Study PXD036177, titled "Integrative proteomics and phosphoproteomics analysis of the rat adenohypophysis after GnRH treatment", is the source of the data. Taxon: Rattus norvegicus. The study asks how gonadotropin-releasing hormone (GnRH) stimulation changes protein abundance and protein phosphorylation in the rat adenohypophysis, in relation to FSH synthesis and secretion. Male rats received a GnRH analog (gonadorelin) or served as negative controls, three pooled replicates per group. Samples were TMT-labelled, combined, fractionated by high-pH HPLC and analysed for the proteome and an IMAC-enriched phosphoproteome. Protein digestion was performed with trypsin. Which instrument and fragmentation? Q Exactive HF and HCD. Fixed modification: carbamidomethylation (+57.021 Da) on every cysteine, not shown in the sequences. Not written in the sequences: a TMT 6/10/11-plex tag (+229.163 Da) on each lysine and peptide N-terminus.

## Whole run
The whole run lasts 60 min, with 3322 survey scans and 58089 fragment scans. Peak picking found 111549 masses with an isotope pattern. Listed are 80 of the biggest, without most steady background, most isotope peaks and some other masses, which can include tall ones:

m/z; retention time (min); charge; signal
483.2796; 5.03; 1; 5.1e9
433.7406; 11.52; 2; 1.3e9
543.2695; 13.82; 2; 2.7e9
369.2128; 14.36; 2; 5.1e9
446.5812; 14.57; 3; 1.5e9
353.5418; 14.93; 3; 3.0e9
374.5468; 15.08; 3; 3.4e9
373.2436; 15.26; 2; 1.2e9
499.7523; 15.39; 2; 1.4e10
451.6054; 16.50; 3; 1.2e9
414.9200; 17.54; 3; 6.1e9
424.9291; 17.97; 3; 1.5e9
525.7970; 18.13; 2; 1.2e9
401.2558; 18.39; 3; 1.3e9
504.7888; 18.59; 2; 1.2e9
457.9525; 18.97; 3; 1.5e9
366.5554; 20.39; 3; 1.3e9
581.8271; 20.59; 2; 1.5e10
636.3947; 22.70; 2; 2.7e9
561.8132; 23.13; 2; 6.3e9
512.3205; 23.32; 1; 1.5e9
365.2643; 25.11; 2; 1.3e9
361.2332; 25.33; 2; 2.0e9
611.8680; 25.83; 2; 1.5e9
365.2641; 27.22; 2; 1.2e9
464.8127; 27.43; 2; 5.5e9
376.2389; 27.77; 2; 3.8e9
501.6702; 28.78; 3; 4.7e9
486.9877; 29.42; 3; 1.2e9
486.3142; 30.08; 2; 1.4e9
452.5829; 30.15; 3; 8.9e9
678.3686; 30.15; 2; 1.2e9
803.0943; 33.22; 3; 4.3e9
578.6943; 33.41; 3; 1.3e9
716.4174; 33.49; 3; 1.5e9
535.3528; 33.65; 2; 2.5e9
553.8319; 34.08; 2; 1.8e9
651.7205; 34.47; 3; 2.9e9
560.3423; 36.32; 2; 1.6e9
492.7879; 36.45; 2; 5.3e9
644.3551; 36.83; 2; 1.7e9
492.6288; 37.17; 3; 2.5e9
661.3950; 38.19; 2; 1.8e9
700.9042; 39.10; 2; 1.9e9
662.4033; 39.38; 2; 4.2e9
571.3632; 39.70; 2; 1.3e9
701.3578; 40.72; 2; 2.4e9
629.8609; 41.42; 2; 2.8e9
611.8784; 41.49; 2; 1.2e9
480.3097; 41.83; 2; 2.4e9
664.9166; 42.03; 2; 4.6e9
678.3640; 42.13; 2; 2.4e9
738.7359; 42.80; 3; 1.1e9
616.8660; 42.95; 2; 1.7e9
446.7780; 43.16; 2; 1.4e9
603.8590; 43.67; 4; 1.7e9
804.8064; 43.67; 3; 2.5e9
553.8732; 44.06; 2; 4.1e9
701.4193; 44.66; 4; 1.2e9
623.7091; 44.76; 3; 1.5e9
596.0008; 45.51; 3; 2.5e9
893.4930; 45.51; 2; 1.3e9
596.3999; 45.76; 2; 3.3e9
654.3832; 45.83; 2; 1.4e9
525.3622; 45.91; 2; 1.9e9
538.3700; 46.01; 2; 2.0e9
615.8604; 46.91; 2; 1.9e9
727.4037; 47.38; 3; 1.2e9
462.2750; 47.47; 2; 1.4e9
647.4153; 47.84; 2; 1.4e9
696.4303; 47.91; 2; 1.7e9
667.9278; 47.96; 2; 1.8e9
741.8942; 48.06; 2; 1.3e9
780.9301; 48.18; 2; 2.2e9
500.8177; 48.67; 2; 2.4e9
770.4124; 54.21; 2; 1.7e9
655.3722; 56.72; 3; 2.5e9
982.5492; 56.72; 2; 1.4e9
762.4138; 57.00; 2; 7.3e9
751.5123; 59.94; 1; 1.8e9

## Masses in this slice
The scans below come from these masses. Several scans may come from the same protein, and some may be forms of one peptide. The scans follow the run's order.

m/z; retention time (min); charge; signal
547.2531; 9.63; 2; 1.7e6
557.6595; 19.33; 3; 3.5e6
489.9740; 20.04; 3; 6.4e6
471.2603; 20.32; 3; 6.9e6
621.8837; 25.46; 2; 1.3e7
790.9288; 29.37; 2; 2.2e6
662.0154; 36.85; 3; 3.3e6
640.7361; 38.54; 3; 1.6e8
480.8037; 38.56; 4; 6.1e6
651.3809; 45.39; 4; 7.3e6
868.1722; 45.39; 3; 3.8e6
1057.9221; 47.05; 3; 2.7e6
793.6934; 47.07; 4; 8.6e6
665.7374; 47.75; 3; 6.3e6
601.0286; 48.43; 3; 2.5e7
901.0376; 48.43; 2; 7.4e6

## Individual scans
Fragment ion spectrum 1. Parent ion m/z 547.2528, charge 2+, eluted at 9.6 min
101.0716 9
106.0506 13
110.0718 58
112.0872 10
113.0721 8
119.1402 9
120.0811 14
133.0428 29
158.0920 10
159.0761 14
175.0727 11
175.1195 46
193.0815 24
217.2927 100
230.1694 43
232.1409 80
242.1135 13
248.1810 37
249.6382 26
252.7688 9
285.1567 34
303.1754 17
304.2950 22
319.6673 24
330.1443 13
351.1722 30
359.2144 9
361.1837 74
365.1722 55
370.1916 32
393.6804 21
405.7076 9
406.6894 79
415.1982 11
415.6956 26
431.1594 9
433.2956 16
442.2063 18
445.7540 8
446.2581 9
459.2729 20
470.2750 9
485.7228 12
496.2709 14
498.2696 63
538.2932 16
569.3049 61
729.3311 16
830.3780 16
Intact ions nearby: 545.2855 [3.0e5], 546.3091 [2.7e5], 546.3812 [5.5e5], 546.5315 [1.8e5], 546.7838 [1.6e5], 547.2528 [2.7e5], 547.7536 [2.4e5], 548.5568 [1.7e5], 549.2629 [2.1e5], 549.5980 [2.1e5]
Candidates, best first:
1. MHACTASS (confidence 98%)
Protein: Serine/threonine-protein kinase Nek7 (Nek7, D3ZBE5)
Peak annotations: y1 at 106.0506, y2 at 193.0815, y4 at 365.1722, b2 at 498.2696, b3 at 569.3049, b4 at 729.3311, b5 at 830.3780, b5^2+ at 415.6956, y2-18 at 175.0727, b5-18^2+ at 406.6894, b6-18^2+ at 442.2063, b7-18^2+ at 485.7228, a2 at 470.2750, immonium H at 110.0718, immonium C(cam) at 133.0428, intact tag at 230.1694

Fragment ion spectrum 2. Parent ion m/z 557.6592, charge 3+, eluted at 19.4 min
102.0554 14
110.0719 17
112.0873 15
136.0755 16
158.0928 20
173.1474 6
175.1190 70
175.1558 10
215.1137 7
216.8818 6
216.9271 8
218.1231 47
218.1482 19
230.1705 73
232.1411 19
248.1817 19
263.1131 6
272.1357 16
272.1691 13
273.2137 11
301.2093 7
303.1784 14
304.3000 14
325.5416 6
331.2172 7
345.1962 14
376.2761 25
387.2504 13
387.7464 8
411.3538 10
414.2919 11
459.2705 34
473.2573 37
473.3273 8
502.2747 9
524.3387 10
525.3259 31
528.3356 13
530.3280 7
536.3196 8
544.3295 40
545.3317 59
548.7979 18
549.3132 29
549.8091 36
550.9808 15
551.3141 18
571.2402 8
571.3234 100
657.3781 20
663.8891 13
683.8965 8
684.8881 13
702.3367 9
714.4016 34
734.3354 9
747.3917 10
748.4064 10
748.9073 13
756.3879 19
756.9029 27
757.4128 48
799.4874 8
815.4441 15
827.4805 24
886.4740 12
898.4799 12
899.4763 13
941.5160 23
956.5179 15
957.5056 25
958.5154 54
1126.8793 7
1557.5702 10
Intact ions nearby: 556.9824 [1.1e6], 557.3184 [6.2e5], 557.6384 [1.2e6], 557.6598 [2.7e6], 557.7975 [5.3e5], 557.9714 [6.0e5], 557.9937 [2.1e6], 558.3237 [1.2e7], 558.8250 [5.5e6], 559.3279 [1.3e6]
Candidates, best first:
1. DAKPLGEAGAAGR (confidence 90%)
Protein: Induced myeloid leukemia cell differentiation protein Mcl-1 homolog (Mcl1, Q9Z1P3)
Peak annotations: y1 at 175.1190, y2 at 232.1411, y3 at 303.1784, y6 at 502.2747, y10 at 898.4799, y12^2+ at 663.8891, b1 at 345.1962, b3^2+ at 387.2504, y1-17 at 158.0928, y2-17 at 215.1137, immonium E at 102.0554, immonium R-17 at 112.0873, intact tag at 230.1705, y10 iso1 at 899.4763

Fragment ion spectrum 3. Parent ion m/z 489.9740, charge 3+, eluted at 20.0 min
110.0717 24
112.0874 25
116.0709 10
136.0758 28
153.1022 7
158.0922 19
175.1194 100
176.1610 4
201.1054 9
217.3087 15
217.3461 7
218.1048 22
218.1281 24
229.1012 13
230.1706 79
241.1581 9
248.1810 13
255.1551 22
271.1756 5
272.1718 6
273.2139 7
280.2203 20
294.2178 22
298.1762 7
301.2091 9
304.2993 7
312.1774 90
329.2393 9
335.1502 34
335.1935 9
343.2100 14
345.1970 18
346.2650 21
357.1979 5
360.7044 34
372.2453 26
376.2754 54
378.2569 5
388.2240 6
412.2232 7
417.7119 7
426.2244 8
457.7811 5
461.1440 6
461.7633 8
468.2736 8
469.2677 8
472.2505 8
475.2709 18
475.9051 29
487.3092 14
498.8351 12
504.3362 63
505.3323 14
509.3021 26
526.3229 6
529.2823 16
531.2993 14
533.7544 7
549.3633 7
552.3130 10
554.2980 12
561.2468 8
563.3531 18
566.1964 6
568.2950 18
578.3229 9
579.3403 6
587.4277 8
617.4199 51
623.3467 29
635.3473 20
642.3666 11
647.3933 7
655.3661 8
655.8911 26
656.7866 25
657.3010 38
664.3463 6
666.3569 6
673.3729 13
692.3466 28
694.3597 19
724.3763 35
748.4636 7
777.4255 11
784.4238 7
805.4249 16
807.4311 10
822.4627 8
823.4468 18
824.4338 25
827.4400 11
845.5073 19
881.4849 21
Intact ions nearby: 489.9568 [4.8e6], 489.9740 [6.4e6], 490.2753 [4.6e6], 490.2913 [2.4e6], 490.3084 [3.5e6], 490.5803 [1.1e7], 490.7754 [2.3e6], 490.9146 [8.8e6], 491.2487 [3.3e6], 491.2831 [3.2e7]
Candidates, best first:
1. KPALQEPAR (confidence 90%)
Protein: RNA-binding protein 34 (Rbm34, Q5M9F1)
Peak annotations: y1 at 175.1194, y3 at 343.2100, y4 at 472.2505, y6^2+ at 357.1979, y7 at 784.4238, y8 at 881.4849, b1 at 587.4277, b1^2+ at 294.2178, b3^2+ at 378.2569, b5^2+ at 498.8351, b6^2+ at 563.3531, b8^2+ at 647.3933, y1-17 at 158.0922, immonium R-17 at 112.0874, intact tag at 230.1706

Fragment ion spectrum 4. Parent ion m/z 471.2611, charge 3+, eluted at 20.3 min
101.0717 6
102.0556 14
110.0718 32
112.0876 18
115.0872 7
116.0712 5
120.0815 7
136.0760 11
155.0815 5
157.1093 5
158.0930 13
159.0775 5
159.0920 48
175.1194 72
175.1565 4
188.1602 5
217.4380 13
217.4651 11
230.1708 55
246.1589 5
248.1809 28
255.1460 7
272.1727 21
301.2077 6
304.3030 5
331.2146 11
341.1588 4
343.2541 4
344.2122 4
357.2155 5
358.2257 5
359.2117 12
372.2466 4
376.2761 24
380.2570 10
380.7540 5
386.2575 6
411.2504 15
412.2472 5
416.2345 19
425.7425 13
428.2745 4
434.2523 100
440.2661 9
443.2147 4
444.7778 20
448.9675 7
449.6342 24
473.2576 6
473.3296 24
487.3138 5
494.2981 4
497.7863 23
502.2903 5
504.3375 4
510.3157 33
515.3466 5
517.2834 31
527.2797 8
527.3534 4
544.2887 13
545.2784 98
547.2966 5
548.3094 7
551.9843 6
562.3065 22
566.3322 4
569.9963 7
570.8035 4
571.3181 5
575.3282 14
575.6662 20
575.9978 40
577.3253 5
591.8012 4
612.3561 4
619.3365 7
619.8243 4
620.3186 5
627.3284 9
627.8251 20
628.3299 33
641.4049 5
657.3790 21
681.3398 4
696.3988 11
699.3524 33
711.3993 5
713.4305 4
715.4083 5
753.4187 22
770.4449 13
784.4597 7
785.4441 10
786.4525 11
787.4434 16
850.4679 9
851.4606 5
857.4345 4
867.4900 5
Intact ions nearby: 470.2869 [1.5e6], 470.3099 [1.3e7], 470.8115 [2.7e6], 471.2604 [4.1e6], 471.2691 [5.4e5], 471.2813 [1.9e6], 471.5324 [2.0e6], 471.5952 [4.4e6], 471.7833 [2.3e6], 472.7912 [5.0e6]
Candidates, best first:
1. EGEPGWVRPR (confidence 99%)
Protein: Galactosylgalactosylxylosylprotein 3-beta-glucuronosyltransferase (B3gat3, F7FLQ5)
Peak annotations: y1 at 175.1194, y2 at 272.1727, y3 at 428.2745, y5 at 713.4305, y5^2+ at 357.2155, y6 at 770.4449, y7 at 867.4900, y7^2+ at 434.2523, y9^2+ at 527.2797, b1 at 359.2117, b2 at 416.2345, b3 at 545.2784, b5 at 699.3524, b8^2+ at 570.8035, b9^2+ at 619.3365, y1-18 at 157.1093, y1-17 at 158.0930, y2-17 at 255.1460, y3-17 at 411.2504, y4-17 at 510.3157, y5-17 at 696.3988, y6-17 at 753.4187, y7-17 at 850.4679, y7-17^2+ at 425.7425, b5-18 at 681.3398, a1 at 331.2146, a3 at 517.2834, int(PG) at 155.0815, int(PGW) at 341.1588, immonium E at 102.0556, immonium R-17 at 112.0876, immonium W at 159.0920, intact tag at 230.1708

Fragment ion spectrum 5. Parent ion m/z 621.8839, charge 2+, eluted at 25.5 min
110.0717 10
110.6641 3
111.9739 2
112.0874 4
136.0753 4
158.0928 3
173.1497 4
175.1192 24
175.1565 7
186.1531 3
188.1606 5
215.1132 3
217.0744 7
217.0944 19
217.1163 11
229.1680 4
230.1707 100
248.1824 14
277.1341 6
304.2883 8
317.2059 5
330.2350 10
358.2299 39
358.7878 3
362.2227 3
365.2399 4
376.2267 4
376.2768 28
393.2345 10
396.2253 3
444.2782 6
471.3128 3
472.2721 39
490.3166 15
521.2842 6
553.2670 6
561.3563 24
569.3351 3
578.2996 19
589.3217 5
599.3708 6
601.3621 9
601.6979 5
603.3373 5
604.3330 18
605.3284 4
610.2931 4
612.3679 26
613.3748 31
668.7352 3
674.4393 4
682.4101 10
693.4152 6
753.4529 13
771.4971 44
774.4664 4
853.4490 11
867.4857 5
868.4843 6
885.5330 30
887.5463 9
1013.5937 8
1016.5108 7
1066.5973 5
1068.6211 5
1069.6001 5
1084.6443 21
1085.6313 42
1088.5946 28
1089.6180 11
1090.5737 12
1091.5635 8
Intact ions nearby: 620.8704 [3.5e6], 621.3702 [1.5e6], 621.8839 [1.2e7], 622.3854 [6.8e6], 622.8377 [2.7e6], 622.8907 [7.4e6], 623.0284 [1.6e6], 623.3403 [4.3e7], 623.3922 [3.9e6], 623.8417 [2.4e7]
Candidates, best first:
1. QNPLANK (confidence 99%)
Protein: Dehydrogenase/reductase SDR family member 4 (Dhrs4, Q8VID1)
Peak annotations: y1 at 376.2768, y2 at 490.3166, y3 at 561.3563, y4 at 674.4393, y5 at 771.4971, y6 at 885.5330, b1 at 358.2299, b2 at 472.2721, b3 at 569.3351, b4 at 682.4101, b5 at 753.4529, b6 at 867.4857, a1 at 330.2350, a2 at 444.2782, precursor-17^2+ at 613.3748, int(NPLA) at 396.2253, intact tag at 230.1707

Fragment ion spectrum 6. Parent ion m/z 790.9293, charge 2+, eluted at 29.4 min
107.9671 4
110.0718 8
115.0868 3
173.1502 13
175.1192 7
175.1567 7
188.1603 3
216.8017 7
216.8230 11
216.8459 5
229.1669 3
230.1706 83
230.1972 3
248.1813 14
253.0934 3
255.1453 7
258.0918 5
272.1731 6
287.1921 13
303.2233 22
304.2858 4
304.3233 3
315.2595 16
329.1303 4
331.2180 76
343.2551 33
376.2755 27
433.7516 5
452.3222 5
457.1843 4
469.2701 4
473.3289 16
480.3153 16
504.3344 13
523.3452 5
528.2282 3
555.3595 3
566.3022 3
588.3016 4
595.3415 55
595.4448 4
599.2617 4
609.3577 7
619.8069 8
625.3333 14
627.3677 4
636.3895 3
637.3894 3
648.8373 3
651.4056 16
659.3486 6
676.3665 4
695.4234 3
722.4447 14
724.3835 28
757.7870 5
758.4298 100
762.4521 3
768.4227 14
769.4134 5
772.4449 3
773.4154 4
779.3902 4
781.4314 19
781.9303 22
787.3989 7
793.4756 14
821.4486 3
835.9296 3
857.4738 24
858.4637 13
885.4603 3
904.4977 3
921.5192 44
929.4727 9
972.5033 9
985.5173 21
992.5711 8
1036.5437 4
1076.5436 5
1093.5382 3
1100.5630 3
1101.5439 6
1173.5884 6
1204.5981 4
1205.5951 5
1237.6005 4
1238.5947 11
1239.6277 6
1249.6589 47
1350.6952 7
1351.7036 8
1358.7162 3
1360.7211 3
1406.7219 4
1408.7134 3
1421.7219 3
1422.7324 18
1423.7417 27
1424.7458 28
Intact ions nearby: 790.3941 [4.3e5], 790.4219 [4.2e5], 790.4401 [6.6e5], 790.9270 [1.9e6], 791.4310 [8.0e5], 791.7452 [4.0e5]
Candidates, best first:
1. IHEN[+0.9840]GYNFK (confidence 99%)
Protein: Serine/threonine-protein kinase Nek7 (Nek7, D3ZBE5) (or a close relative)
Peak annotations: y1 at 376.2755, y2 at 523.3452, y3 at 637.3894, y5 at 857.4738, y6 at 972.5033, y7 at 1101.5439, y8 at 1238.5947, y8^2+ at 619.8069, b1 at 343.2551, b2 at 480.3153, b3 at 609.3577, b4 at 724.3835, a1 at 315.2595, a2 at 452.3222, precursor-18^2+ at 781.9303, immonium H at 110.0718, intact tag at 230.1706

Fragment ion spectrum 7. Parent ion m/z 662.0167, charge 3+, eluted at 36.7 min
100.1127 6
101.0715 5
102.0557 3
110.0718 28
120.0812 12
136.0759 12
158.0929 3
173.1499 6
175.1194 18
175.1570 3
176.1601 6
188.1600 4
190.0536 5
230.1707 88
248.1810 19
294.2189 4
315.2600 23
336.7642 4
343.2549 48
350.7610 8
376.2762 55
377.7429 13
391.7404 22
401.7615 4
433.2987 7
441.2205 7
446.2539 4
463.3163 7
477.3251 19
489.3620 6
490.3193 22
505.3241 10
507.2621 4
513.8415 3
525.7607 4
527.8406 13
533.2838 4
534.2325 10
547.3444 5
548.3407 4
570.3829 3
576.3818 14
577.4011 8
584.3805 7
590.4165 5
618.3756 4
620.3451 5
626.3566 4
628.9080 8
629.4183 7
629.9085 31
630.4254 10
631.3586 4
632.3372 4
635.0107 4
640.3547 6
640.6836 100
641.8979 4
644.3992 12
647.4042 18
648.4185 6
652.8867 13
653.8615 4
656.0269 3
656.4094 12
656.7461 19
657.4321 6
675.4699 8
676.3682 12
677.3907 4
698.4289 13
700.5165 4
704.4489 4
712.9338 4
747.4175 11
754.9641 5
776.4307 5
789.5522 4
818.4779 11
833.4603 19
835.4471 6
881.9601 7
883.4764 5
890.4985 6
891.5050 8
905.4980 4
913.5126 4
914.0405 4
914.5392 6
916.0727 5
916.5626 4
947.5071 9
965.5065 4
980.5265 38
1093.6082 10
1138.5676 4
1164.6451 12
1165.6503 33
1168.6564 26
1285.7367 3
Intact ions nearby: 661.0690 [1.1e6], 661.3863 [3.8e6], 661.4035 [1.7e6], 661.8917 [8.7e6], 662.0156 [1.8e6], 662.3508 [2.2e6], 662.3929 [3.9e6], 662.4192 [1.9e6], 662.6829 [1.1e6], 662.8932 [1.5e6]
Candidates, best first:
1. ALRPDM[+15.9949]GYNTLANFR (confidence 90%)
Protein: Serine/threonine-protein kinase Nek7 (Nek7, D3ZBE5)
Peak annotations: y1 at 175.1194, y4 at 507.2621, y5 at 620.3451, y7 at 835.4471, b3 at 570.3829, b5^2+ at 391.7404, y1-17 at 158.0929, immonium F at 120.0812, immonium Y at 136.0759, intact tag at 230.1707
Likely co-fragmented peptide: IFGEAAEK/2 at m/z 661.89, with y1 at 376.2762, b2 at 490.3193, b3 at 547.3444, b5 at 747.4175, y5 at 776.4307, y7 at 980.5265

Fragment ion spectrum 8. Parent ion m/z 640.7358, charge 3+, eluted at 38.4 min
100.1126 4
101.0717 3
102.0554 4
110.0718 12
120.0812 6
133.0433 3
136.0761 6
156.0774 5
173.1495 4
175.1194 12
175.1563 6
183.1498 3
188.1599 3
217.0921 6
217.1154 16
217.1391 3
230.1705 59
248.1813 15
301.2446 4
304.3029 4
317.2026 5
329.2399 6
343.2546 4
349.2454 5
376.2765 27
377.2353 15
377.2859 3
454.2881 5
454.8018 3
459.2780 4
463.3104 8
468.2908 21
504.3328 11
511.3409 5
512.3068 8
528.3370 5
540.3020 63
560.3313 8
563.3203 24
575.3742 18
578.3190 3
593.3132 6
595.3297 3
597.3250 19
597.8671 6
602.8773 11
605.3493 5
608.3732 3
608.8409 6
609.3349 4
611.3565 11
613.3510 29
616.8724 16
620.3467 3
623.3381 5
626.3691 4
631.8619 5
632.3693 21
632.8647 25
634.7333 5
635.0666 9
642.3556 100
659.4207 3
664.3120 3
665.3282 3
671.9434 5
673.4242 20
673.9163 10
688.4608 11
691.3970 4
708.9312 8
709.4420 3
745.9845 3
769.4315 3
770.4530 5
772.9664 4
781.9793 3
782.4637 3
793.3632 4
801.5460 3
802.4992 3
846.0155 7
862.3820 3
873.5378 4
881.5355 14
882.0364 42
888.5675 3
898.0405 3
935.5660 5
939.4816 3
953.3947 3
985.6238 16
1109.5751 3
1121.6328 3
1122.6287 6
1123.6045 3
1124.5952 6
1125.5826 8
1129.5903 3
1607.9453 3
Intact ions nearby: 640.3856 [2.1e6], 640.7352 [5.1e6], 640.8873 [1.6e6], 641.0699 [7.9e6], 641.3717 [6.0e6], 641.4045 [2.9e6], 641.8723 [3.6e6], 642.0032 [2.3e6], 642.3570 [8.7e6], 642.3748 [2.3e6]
Candidates, best first:
1. SNFKPSLLAQK (confidence 99%)
Protein: AP-2 complex subunit mu (Ap2m1, P84092)
Peak annotations: y1 at 376.2765, y2 at 504.3328, y3 at 575.3742, y4 at 688.4608, y5 at 801.5460, y6 at 888.5675, y7 at 985.6238, y8^2+ at 671.9434, y10^2+ at 802.4992, b1 at 317.2026, b3 at 578.3190, b4 at 935.5660, b4^2+ at 468.2908, b6^2+ at 560.3313, b7^2+ at 616.8724, b8^2+ at 673.4242, b9^2+ at 708.9312, b10^2+ at 772.9664, b4-18^2+ at 459.2780, precursor-18^3+ at 634.7333, precursor-17^3+ at 635.0666, immonium Q at 101.0717, immonium F at 120.0812, intact tag at 230.1705

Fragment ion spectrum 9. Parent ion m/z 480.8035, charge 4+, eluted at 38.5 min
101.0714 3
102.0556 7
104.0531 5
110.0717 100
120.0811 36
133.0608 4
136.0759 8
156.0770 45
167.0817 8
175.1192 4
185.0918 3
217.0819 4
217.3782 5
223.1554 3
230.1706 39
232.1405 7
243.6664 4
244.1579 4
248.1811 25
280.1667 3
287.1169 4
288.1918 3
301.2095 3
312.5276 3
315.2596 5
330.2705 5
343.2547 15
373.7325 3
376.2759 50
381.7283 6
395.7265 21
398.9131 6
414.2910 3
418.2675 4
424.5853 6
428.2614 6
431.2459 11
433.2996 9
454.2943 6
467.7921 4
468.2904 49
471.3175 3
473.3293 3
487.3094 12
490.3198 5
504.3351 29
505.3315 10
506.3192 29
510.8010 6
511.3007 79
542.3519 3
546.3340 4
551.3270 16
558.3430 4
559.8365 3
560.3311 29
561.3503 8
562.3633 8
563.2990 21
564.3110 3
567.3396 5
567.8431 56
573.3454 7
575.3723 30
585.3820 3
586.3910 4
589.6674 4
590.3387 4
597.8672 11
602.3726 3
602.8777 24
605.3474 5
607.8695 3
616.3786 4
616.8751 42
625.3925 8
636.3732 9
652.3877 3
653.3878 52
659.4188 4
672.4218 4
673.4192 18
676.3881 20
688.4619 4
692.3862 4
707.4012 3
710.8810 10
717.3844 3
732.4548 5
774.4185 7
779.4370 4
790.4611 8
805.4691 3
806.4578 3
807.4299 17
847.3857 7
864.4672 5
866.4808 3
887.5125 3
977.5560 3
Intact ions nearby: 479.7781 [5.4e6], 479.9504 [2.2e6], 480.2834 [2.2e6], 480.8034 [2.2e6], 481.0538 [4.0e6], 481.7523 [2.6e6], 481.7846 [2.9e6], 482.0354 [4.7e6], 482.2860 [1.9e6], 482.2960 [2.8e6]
The same neutral mass as scan 8, in a different charge state and at about the same time. Shared peaks include scan 8's b4^2+, b6^2+, b7^2+, b8^2+, y1, y2, y3 and y4.
Candidates, best first:
1. SNFKPSLLAQK (confidence 99%)
Protein: AP-2 complex subunit mu (Ap2m1, P84092)
Peak annotations: y1 at 376.2759, y2 at 504.3351, y3 at 575.3723, y3^2+ at 288.1918, y4 at 688.4619, b2 at 431.2459, b4^2+ at 468.2904, b6^2+ at 560.3311, b7^2+ at 616.8751, b8^2+ at 673.4192, y2-17 at 487.3094, y2-17^2+ at 244.1579, y3-17 at 558.3430, b6-18^2+ at 551.3270, b7-18^2+ at 607.8695, int(KPS) at 542.3519, immonium Q at 101.0714, immonium F at 120.0811, intact tag at 230.1706

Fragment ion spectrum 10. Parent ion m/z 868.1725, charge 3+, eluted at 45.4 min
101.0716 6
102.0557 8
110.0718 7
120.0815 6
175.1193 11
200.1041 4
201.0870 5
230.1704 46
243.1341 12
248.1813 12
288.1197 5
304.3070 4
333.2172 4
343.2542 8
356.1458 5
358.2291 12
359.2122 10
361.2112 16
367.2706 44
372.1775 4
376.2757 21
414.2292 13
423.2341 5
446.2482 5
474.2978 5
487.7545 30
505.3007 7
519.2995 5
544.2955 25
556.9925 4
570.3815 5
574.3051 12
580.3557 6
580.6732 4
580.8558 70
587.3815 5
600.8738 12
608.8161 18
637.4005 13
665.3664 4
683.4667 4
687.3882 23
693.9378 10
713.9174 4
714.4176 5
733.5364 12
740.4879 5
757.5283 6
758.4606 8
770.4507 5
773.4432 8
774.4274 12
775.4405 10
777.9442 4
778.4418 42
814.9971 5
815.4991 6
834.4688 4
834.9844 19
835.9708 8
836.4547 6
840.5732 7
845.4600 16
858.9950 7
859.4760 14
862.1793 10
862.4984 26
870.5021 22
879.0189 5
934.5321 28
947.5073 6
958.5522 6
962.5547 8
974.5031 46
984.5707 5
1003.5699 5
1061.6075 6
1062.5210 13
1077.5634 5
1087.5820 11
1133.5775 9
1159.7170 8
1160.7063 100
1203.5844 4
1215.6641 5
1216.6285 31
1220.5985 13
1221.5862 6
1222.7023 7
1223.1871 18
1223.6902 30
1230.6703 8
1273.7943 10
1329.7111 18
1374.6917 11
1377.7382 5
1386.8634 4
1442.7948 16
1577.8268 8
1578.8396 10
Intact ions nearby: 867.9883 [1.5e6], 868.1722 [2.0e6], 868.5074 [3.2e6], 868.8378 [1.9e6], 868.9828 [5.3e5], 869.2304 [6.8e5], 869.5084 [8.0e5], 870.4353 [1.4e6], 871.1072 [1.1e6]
Candidates, best first:
1. ESQISAEIELLPTNDKK (confidence 99%)
Protein: AP-2 complex subunit mu (Ap2m1, P84092)
Peak annotations: y1 at 376.2757, y2 at 733.5364, y2^2+ at 367.2706, y6 at 1160.7063, y6^2+ at 580.8558, y7 at 1273.7943, y7^2+ at 637.4005, y8 at 1386.8634, y8^2+ at 693.9378, y9^2+ at 758.4606, y10^2+ at 814.9971, y13^2+ at 958.5522, b1 at 359.2122, b2 at 446.2482, b3 at 574.3051, b4 at 687.3882, b5 at 774.4274, b6 at 845.4600, b7 at 974.5031, b8 at 1087.5820, b9 at 1216.6285, b10 at 1329.7111, b11 at 1442.7948, precursor-18^3+ at 862.1793, precursor-17^3+ at 862.4984, int(AE) at 201.0870, int(EI) at 243.1341, int(SAE) at 288.1197, int(EIE) at 372.1775, immonium Q at 101.0716, immonium E at 102.0557, intact tag at 230.1704, y10^2+ iso1 at 815.4991

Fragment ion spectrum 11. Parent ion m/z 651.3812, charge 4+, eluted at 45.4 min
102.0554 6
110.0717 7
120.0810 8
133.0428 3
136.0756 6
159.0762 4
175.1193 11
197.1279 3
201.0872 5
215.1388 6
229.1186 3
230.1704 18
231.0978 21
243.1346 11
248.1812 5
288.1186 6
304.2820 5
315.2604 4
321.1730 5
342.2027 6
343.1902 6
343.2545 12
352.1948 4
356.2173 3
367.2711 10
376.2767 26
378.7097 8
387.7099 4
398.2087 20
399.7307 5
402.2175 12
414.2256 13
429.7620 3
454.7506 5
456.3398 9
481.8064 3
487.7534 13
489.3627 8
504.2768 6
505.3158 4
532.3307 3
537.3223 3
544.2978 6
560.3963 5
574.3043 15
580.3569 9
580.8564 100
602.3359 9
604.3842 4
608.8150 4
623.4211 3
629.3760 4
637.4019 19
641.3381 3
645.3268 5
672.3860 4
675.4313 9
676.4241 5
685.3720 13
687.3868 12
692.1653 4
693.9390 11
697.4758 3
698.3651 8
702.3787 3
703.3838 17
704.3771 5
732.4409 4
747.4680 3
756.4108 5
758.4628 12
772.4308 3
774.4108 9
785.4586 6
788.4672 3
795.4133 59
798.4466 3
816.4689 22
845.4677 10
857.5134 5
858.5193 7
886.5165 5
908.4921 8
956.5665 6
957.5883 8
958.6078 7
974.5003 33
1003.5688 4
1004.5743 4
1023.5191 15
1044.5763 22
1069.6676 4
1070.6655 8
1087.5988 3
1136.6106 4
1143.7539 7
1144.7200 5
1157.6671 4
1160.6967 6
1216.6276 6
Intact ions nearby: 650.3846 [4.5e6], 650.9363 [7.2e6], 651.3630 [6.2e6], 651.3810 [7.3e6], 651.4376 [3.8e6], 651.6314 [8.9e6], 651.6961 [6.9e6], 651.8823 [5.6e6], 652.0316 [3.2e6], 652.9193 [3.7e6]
The same neutral mass as scan 10, in a different charge state and at about the same time. The peaks in common include that scan's b9, y1, y2^2+, y6, y6^2+, y7^2+, y8^2+ and y9^2+.
Candidates, best first:
1. ESQISAEIELLPTNDKK (confidence 99%)
Protein: AP-2 complex subunit mu (Ap2m1, P84092)
Peak annotations: y1 at 376.2767, y2^2+ at 367.2711, y4^2+ at 481.8064, y5^2+ at 532.3307, y6 at 1160.6967, y6^2+ at 580.8564, y7^2+ at 637.4019, y8^2+ at 693.9390, y9^2+ at 758.4628, b3 at 574.3043, b4 at 687.3868, b7 at 974.5003, b9 at 1216.6276, b5-18 at 756.4108, int(SAE) at 288.1186, int(IEL) at 356.2173, immonium E at 102.0554, intact tag at 230.1704

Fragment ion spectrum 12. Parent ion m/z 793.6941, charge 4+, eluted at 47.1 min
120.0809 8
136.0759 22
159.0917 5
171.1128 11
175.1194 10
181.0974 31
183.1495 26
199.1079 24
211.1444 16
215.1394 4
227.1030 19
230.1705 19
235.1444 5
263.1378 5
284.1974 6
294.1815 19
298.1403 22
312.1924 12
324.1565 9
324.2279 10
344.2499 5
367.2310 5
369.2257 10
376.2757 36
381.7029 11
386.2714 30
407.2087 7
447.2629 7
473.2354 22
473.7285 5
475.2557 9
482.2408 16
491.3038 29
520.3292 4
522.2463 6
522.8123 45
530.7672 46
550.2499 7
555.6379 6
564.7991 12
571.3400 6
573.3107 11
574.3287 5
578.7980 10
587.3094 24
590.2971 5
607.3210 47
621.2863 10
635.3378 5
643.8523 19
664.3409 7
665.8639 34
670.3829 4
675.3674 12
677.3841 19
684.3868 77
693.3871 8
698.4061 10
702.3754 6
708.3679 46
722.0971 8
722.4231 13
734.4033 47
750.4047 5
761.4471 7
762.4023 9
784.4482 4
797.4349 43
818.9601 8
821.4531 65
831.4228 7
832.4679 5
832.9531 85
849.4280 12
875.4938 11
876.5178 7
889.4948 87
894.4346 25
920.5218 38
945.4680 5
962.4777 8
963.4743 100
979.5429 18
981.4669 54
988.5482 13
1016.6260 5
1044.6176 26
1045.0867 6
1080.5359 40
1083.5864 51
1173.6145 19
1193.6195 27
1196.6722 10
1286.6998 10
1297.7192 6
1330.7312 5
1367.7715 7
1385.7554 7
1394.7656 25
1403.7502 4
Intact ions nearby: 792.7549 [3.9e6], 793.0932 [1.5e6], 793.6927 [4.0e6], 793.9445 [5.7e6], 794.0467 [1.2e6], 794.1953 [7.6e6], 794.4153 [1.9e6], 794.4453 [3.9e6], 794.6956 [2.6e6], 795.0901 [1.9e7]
Candidates, best first:
1. RPPPAPAQPPEPEALPTIYVITPTYAR (confidence 99%)
Protein: Galactosylgalactosylxylosylprotein 3-beta-glucuronosyltransferase (B3gat3, F7FLQ5)
Peak annotations: y1 at 175.1194, y5 at 607.3210, y6 at 708.3679, y7 at 821.4531, y8 at 920.5218, y9 at 1083.5864, y10 at 1196.6722, y11 at 1297.7192, y12 at 1394.7656, b1 at 386.2714, b8 at 1044.6176, b8^2+ at 522.8123, b9^2+ at 571.3400, b11 at 1367.7715, b11^2+ at 684.3868, b13^2+ at 797.4349, b14^2+ at 832.9531, b15^2+ at 889.4948, b17^2+ at 988.5482, b18^2+ at 1045.0867, y5-17 at 590.2971, b17-18^2+ at 979.5429, a8 at 1016.6260, int(PT-28) at 171.1128, int(PT-18) at 181.0974, int(LP-28) at 183.1495, int(PT) at 199.1079, int(LP) at 211.1444, int(TI) at 215.1394, int(PE) at 227.1030, int(YV-28) at 235.1444, int(YV) at 263.1378, int(LPT-18) at 294.1815, int(PEA) at 298.1403, int(LPT) at 312.1924, int(PPE) at 324.1565, int(PTIY) at 475.2557, int(PPEPE) at 550.2499, int(PTIYV) at 574.3287, int(PPEPEA) at 621.2863, immonium Y at 136.0759, intact tag at 230.1705

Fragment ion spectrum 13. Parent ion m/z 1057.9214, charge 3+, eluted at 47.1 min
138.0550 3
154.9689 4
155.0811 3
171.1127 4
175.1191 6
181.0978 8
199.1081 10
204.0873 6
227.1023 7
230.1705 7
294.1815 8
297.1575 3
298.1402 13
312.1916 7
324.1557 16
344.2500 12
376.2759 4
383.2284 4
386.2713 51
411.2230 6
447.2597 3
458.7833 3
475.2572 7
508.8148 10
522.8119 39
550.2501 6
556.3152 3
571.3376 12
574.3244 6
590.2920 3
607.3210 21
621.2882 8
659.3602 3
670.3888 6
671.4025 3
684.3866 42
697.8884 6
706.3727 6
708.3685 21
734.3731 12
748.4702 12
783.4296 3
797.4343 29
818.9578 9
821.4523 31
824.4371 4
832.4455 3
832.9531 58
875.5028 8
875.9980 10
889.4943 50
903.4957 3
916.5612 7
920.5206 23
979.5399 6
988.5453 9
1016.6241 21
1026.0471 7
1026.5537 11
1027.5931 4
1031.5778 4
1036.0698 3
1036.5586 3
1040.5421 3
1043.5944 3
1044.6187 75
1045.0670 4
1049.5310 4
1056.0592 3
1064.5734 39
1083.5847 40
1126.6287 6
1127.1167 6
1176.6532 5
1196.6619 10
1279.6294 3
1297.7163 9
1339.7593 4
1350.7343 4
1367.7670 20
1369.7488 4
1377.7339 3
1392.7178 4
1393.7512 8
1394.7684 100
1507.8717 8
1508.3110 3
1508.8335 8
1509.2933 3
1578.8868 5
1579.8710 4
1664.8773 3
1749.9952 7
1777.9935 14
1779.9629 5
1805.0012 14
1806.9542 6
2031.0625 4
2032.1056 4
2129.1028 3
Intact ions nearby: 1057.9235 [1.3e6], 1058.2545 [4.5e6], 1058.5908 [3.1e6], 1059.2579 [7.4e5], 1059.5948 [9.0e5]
The same neutral mass as scan 12, at another charge and at about the same time. Recurring here: that scan's y5, y6, y7, y8, y9, y10, y11 and y12.
Candidates, best first:
1. RPPPAPAQPPEPEALPTIYVITPTYAR (confidence 99%)
Protein: Galactosylgalactosylxylosylprotein 3-beta-glucuronosyltransferase (B3gat3, F7FLQ5)
Peak annotations: y1 at 175.1191, y5 at 607.3210, y6 at 708.3685, y7 at 821.4523, y8 at 920.5206, y9 at 1083.5847, y10 at 1196.6619, y11 at 1297.7163, y12 at 1394.7684, y12^2+ at 697.8884, y14 at 1578.8868, y16 at 1805.0012, y19^2+ at 1064.5734, y26^2+ at 1393.7512, b1 at 386.2713, b5 at 748.4702, b7 at 916.5612, b7^2+ at 458.7833, b8 at 1044.6187, b8^2+ at 522.8119, b9^2+ at 571.3376, b11 at 1367.7670, b11^2+ at 684.3866, b13^2+ at 797.4343, b14^2+ at 832.9531, b15 at 1777.9935, b15^2+ at 889.4943, b17^2+ at 988.5453, b19^2+ at 1126.6287, y5-17 at 590.2920, y8-17 at 903.4957, y12-17 at 1377.7339, y19-17^2+ at 1056.0592, b8-17 at 1027.5931, b11-17 at 1350.7343, b14-17^2+ at 824.4371, b17-18^2+ at 979.5399, a8 at 1016.6241, a15 at 1749.9952, int(PT-28) at 171.1127, int(PT-18) at 181.0978, int(PT) at 199.1081, int(PE) at 227.1023, int(LPT-18) at 294.1815, int(PAQ) at 297.1575, int(PEA) at 298.1402, int(LPT) at 312.1916, int(PPE) at 324.1557, int(ALPT) at 383.2284, int(PEAL) at 411.2230, int(PTIY) at 475.2572, int(PPEPE) at 550.2501, int(PTIYV) at 574.3244, int(PPEPEA) at 621.2882, intact tag at 230.1705

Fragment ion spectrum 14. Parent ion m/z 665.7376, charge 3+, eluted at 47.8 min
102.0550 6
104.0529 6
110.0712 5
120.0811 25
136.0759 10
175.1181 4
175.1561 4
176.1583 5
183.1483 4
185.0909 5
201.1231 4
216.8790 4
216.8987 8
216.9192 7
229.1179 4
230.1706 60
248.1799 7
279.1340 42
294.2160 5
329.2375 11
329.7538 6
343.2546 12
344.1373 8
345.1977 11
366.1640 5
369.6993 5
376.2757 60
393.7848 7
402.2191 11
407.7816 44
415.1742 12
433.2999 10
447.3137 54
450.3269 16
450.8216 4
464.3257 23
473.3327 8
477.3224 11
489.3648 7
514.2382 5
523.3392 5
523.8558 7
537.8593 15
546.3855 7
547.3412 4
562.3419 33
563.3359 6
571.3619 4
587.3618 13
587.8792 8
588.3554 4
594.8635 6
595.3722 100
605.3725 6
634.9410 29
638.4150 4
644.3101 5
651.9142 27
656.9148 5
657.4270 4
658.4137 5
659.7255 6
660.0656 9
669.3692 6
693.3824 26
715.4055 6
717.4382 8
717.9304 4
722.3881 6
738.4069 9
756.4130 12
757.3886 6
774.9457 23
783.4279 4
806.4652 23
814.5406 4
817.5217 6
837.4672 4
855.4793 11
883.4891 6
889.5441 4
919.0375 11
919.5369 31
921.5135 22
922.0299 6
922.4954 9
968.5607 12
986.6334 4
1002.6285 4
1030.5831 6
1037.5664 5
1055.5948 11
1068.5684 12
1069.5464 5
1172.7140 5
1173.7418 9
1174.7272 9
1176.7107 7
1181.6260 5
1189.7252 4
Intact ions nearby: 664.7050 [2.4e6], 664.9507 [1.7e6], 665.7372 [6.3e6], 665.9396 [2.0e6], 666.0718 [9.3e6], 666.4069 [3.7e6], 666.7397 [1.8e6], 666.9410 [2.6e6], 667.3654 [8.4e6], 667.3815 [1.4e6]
Candidates, best first:
1. KVQIFDLMDAK (confidence 99%)
Protein: Serine/threonine-protein kinase Nek7 (Nek7, D3ZBE5)
Peak annotations: y1 at 376.2757, y2 at 447.3137, y3 at 562.3419, y4 at 693.3824, y5 at 806.4652, y7 at 1068.5684, b1^2+ at 294.2160, b3^2+ at 407.7816, b4^2+ at 464.3257, b5^2+ at 537.8593, b6 at 1189.7252, b6^2+ at 595.3722, b7^2+ at 651.9142, b8^2+ at 717.4382, b9^2+ at 774.9457, b6-17 at 1172.7140, precursor-18^3+ at 659.7255, precursor-17^3+ at 660.0656, int(DL-28) at 201.1231, int(DL) at 229.1179, immonium M at 104.0529, immonium F at 120.0811, intact tag at 230.1706

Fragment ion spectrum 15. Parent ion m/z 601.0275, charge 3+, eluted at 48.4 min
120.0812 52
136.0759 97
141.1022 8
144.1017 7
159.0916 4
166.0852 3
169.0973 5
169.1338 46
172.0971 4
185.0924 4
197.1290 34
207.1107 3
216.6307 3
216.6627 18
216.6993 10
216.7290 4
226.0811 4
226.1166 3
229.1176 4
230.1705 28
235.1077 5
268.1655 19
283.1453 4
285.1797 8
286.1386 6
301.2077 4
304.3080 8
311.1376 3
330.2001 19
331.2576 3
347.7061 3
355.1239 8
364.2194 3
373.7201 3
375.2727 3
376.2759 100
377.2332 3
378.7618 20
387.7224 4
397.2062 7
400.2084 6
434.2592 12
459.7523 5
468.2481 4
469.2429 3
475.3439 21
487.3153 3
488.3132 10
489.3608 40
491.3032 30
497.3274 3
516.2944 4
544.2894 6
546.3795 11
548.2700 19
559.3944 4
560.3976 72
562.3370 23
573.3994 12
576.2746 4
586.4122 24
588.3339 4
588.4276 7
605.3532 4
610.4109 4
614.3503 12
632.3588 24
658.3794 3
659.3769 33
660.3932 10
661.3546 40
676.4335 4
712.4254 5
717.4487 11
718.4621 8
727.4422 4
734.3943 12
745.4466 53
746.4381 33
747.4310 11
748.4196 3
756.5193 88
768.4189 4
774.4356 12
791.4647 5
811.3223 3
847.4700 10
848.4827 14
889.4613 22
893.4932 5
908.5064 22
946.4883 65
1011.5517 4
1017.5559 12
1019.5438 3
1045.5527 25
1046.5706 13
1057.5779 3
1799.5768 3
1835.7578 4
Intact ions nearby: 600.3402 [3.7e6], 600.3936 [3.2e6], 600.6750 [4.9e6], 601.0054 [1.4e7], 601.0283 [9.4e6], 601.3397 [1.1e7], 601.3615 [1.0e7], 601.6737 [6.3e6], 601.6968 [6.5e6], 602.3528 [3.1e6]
Candidates, best first:
1. ASCLLDGVPVALK (confidence 99%)
Protein: Serine/threonine-protein kinase Nek7 (Nek7, D3ZBE5)
Peak annotations: y1 at 376.2759, y2 at 489.3608, y3 at 560.3976, y5 at 756.5193, y5^2+ at 378.7618, b1 at 301.2077, b3 at 548.2700, b4 at 661.3546, b5 at 774.4356, b6 at 889.4613, b7 at 946.4883, b8 at 1045.5527, a8 at 1017.5559, int(PVA) at 268.1655, int(LDG) at 286.1386, intact tag at 230.1705

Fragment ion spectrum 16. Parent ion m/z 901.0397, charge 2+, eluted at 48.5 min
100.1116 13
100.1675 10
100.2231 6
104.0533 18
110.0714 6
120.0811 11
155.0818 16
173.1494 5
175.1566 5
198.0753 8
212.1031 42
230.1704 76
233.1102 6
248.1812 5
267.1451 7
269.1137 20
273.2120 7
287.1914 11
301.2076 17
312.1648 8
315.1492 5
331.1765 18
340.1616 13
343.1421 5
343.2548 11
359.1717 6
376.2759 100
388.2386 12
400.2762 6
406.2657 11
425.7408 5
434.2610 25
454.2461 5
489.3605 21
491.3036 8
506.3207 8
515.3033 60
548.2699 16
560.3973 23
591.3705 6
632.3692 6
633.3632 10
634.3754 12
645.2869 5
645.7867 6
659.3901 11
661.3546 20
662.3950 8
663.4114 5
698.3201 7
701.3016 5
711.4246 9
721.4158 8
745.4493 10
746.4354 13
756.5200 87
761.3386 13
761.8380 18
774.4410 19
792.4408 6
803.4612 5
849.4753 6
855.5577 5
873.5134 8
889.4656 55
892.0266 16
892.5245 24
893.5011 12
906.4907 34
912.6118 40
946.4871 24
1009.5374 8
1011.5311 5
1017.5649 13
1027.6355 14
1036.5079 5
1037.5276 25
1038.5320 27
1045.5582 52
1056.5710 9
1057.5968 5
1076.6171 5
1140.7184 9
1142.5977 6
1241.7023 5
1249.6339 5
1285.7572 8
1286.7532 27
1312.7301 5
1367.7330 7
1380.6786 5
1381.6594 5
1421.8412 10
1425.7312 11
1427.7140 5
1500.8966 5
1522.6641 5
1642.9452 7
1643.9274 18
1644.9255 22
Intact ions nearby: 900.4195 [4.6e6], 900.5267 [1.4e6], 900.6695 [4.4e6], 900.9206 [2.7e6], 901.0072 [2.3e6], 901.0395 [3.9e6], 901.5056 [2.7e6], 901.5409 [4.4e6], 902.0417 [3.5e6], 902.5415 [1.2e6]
Same neutral mass as scan 15, at another charge and at about the same time. Shared peaks include that scan's b5, b6, b7, b8, y1, y2, y3 and y5.
Candidates, best first:
1. ASCLLDGVPVALK (confidence 99%)
Protein: Serine/threonine-protein kinase Nek7 (Nek7, D3ZBE5)
Peak annotations: y1 at 376.2759, y2 at 489.3605, y3 at 560.3973, y5 at 756.5200, y7 at 912.6118, y8 at 1027.6355, y9 at 1140.7184, b1 at 301.2076, b2 at 388.2386, b3 at 548.2699, b4 at 661.3546, b5 at 774.4410, b6 at 889.4656, b7 at 946.4871, b8 at 1045.5582, a1 at 273.2120, a4 at 633.3632, a8 at 1017.5649, precursor-18^2+ at 892.0266, precursor-17^2+ at 892.5245, intact tag at 230.1704

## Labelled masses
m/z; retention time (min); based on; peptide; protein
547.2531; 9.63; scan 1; MHACTASS; Nek7
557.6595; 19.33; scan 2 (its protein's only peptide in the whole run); DAKPLGEAGAAGR; Mcl1 (rests on one peptide)
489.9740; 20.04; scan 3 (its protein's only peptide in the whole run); KPALQEPAR; Rbm34 (rests on one peptide)
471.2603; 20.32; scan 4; EGEPGWVRPR; B3gat3
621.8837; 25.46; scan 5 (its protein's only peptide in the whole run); QNPLANK; Dhrs4 (rests on one peptide)
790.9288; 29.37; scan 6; IHEN[+0.9840]GYNFK; Nek7 (or a close relative)
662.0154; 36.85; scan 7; ALRPDM[+15.9949]GYNTLANFR; Nek7
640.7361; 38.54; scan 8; SNFKPSLLAQK; Ap2m1
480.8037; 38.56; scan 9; SNFKPSLLAQK; Ap2m1
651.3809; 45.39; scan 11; ESQISAEIELLPTNDKK; Ap2m1
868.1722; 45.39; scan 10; ESQISAEIELLPTNDKK; Ap2m1
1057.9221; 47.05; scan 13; RPPPAPAQPPEPEALPTIYVITPTYAR; B3gat3
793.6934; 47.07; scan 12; RPPPAPAQPPEPEALPTIYVITPTYAR; B3gat3
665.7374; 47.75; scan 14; KVQIFDLMDAK; Nek7
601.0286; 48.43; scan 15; ASCLLDGVPVALK; Nek7
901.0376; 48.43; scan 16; ASCLLDGVPVALK; Nek7

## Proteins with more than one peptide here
- Scans 1, 6, 7, 14, 15 and 16: 5 peptides of Serine/threonine-protein kinase Nek7 (Nek7, D3ZBE5). These scans cover residues 21-35, 51-74, 208-216 and 295-302 of its 302 residues. 1 of the peptides could also come from a close relative.
- Scans 4, 12 and 13: 2 peptides of Galactosylgalactosylxylosylprotein 3-beta-glucuronosyltransferase (B3gat3, F7FLQ5). These scans cover residues 60-86 and 147-156 of its 415 residues.
- Scans 8, 9, 10 and 11: 2 peptides of AP-2 complex subunit mu (Ap2m1, P84092). These scans cover residues 309-319 and 363-379 of its 435 residues.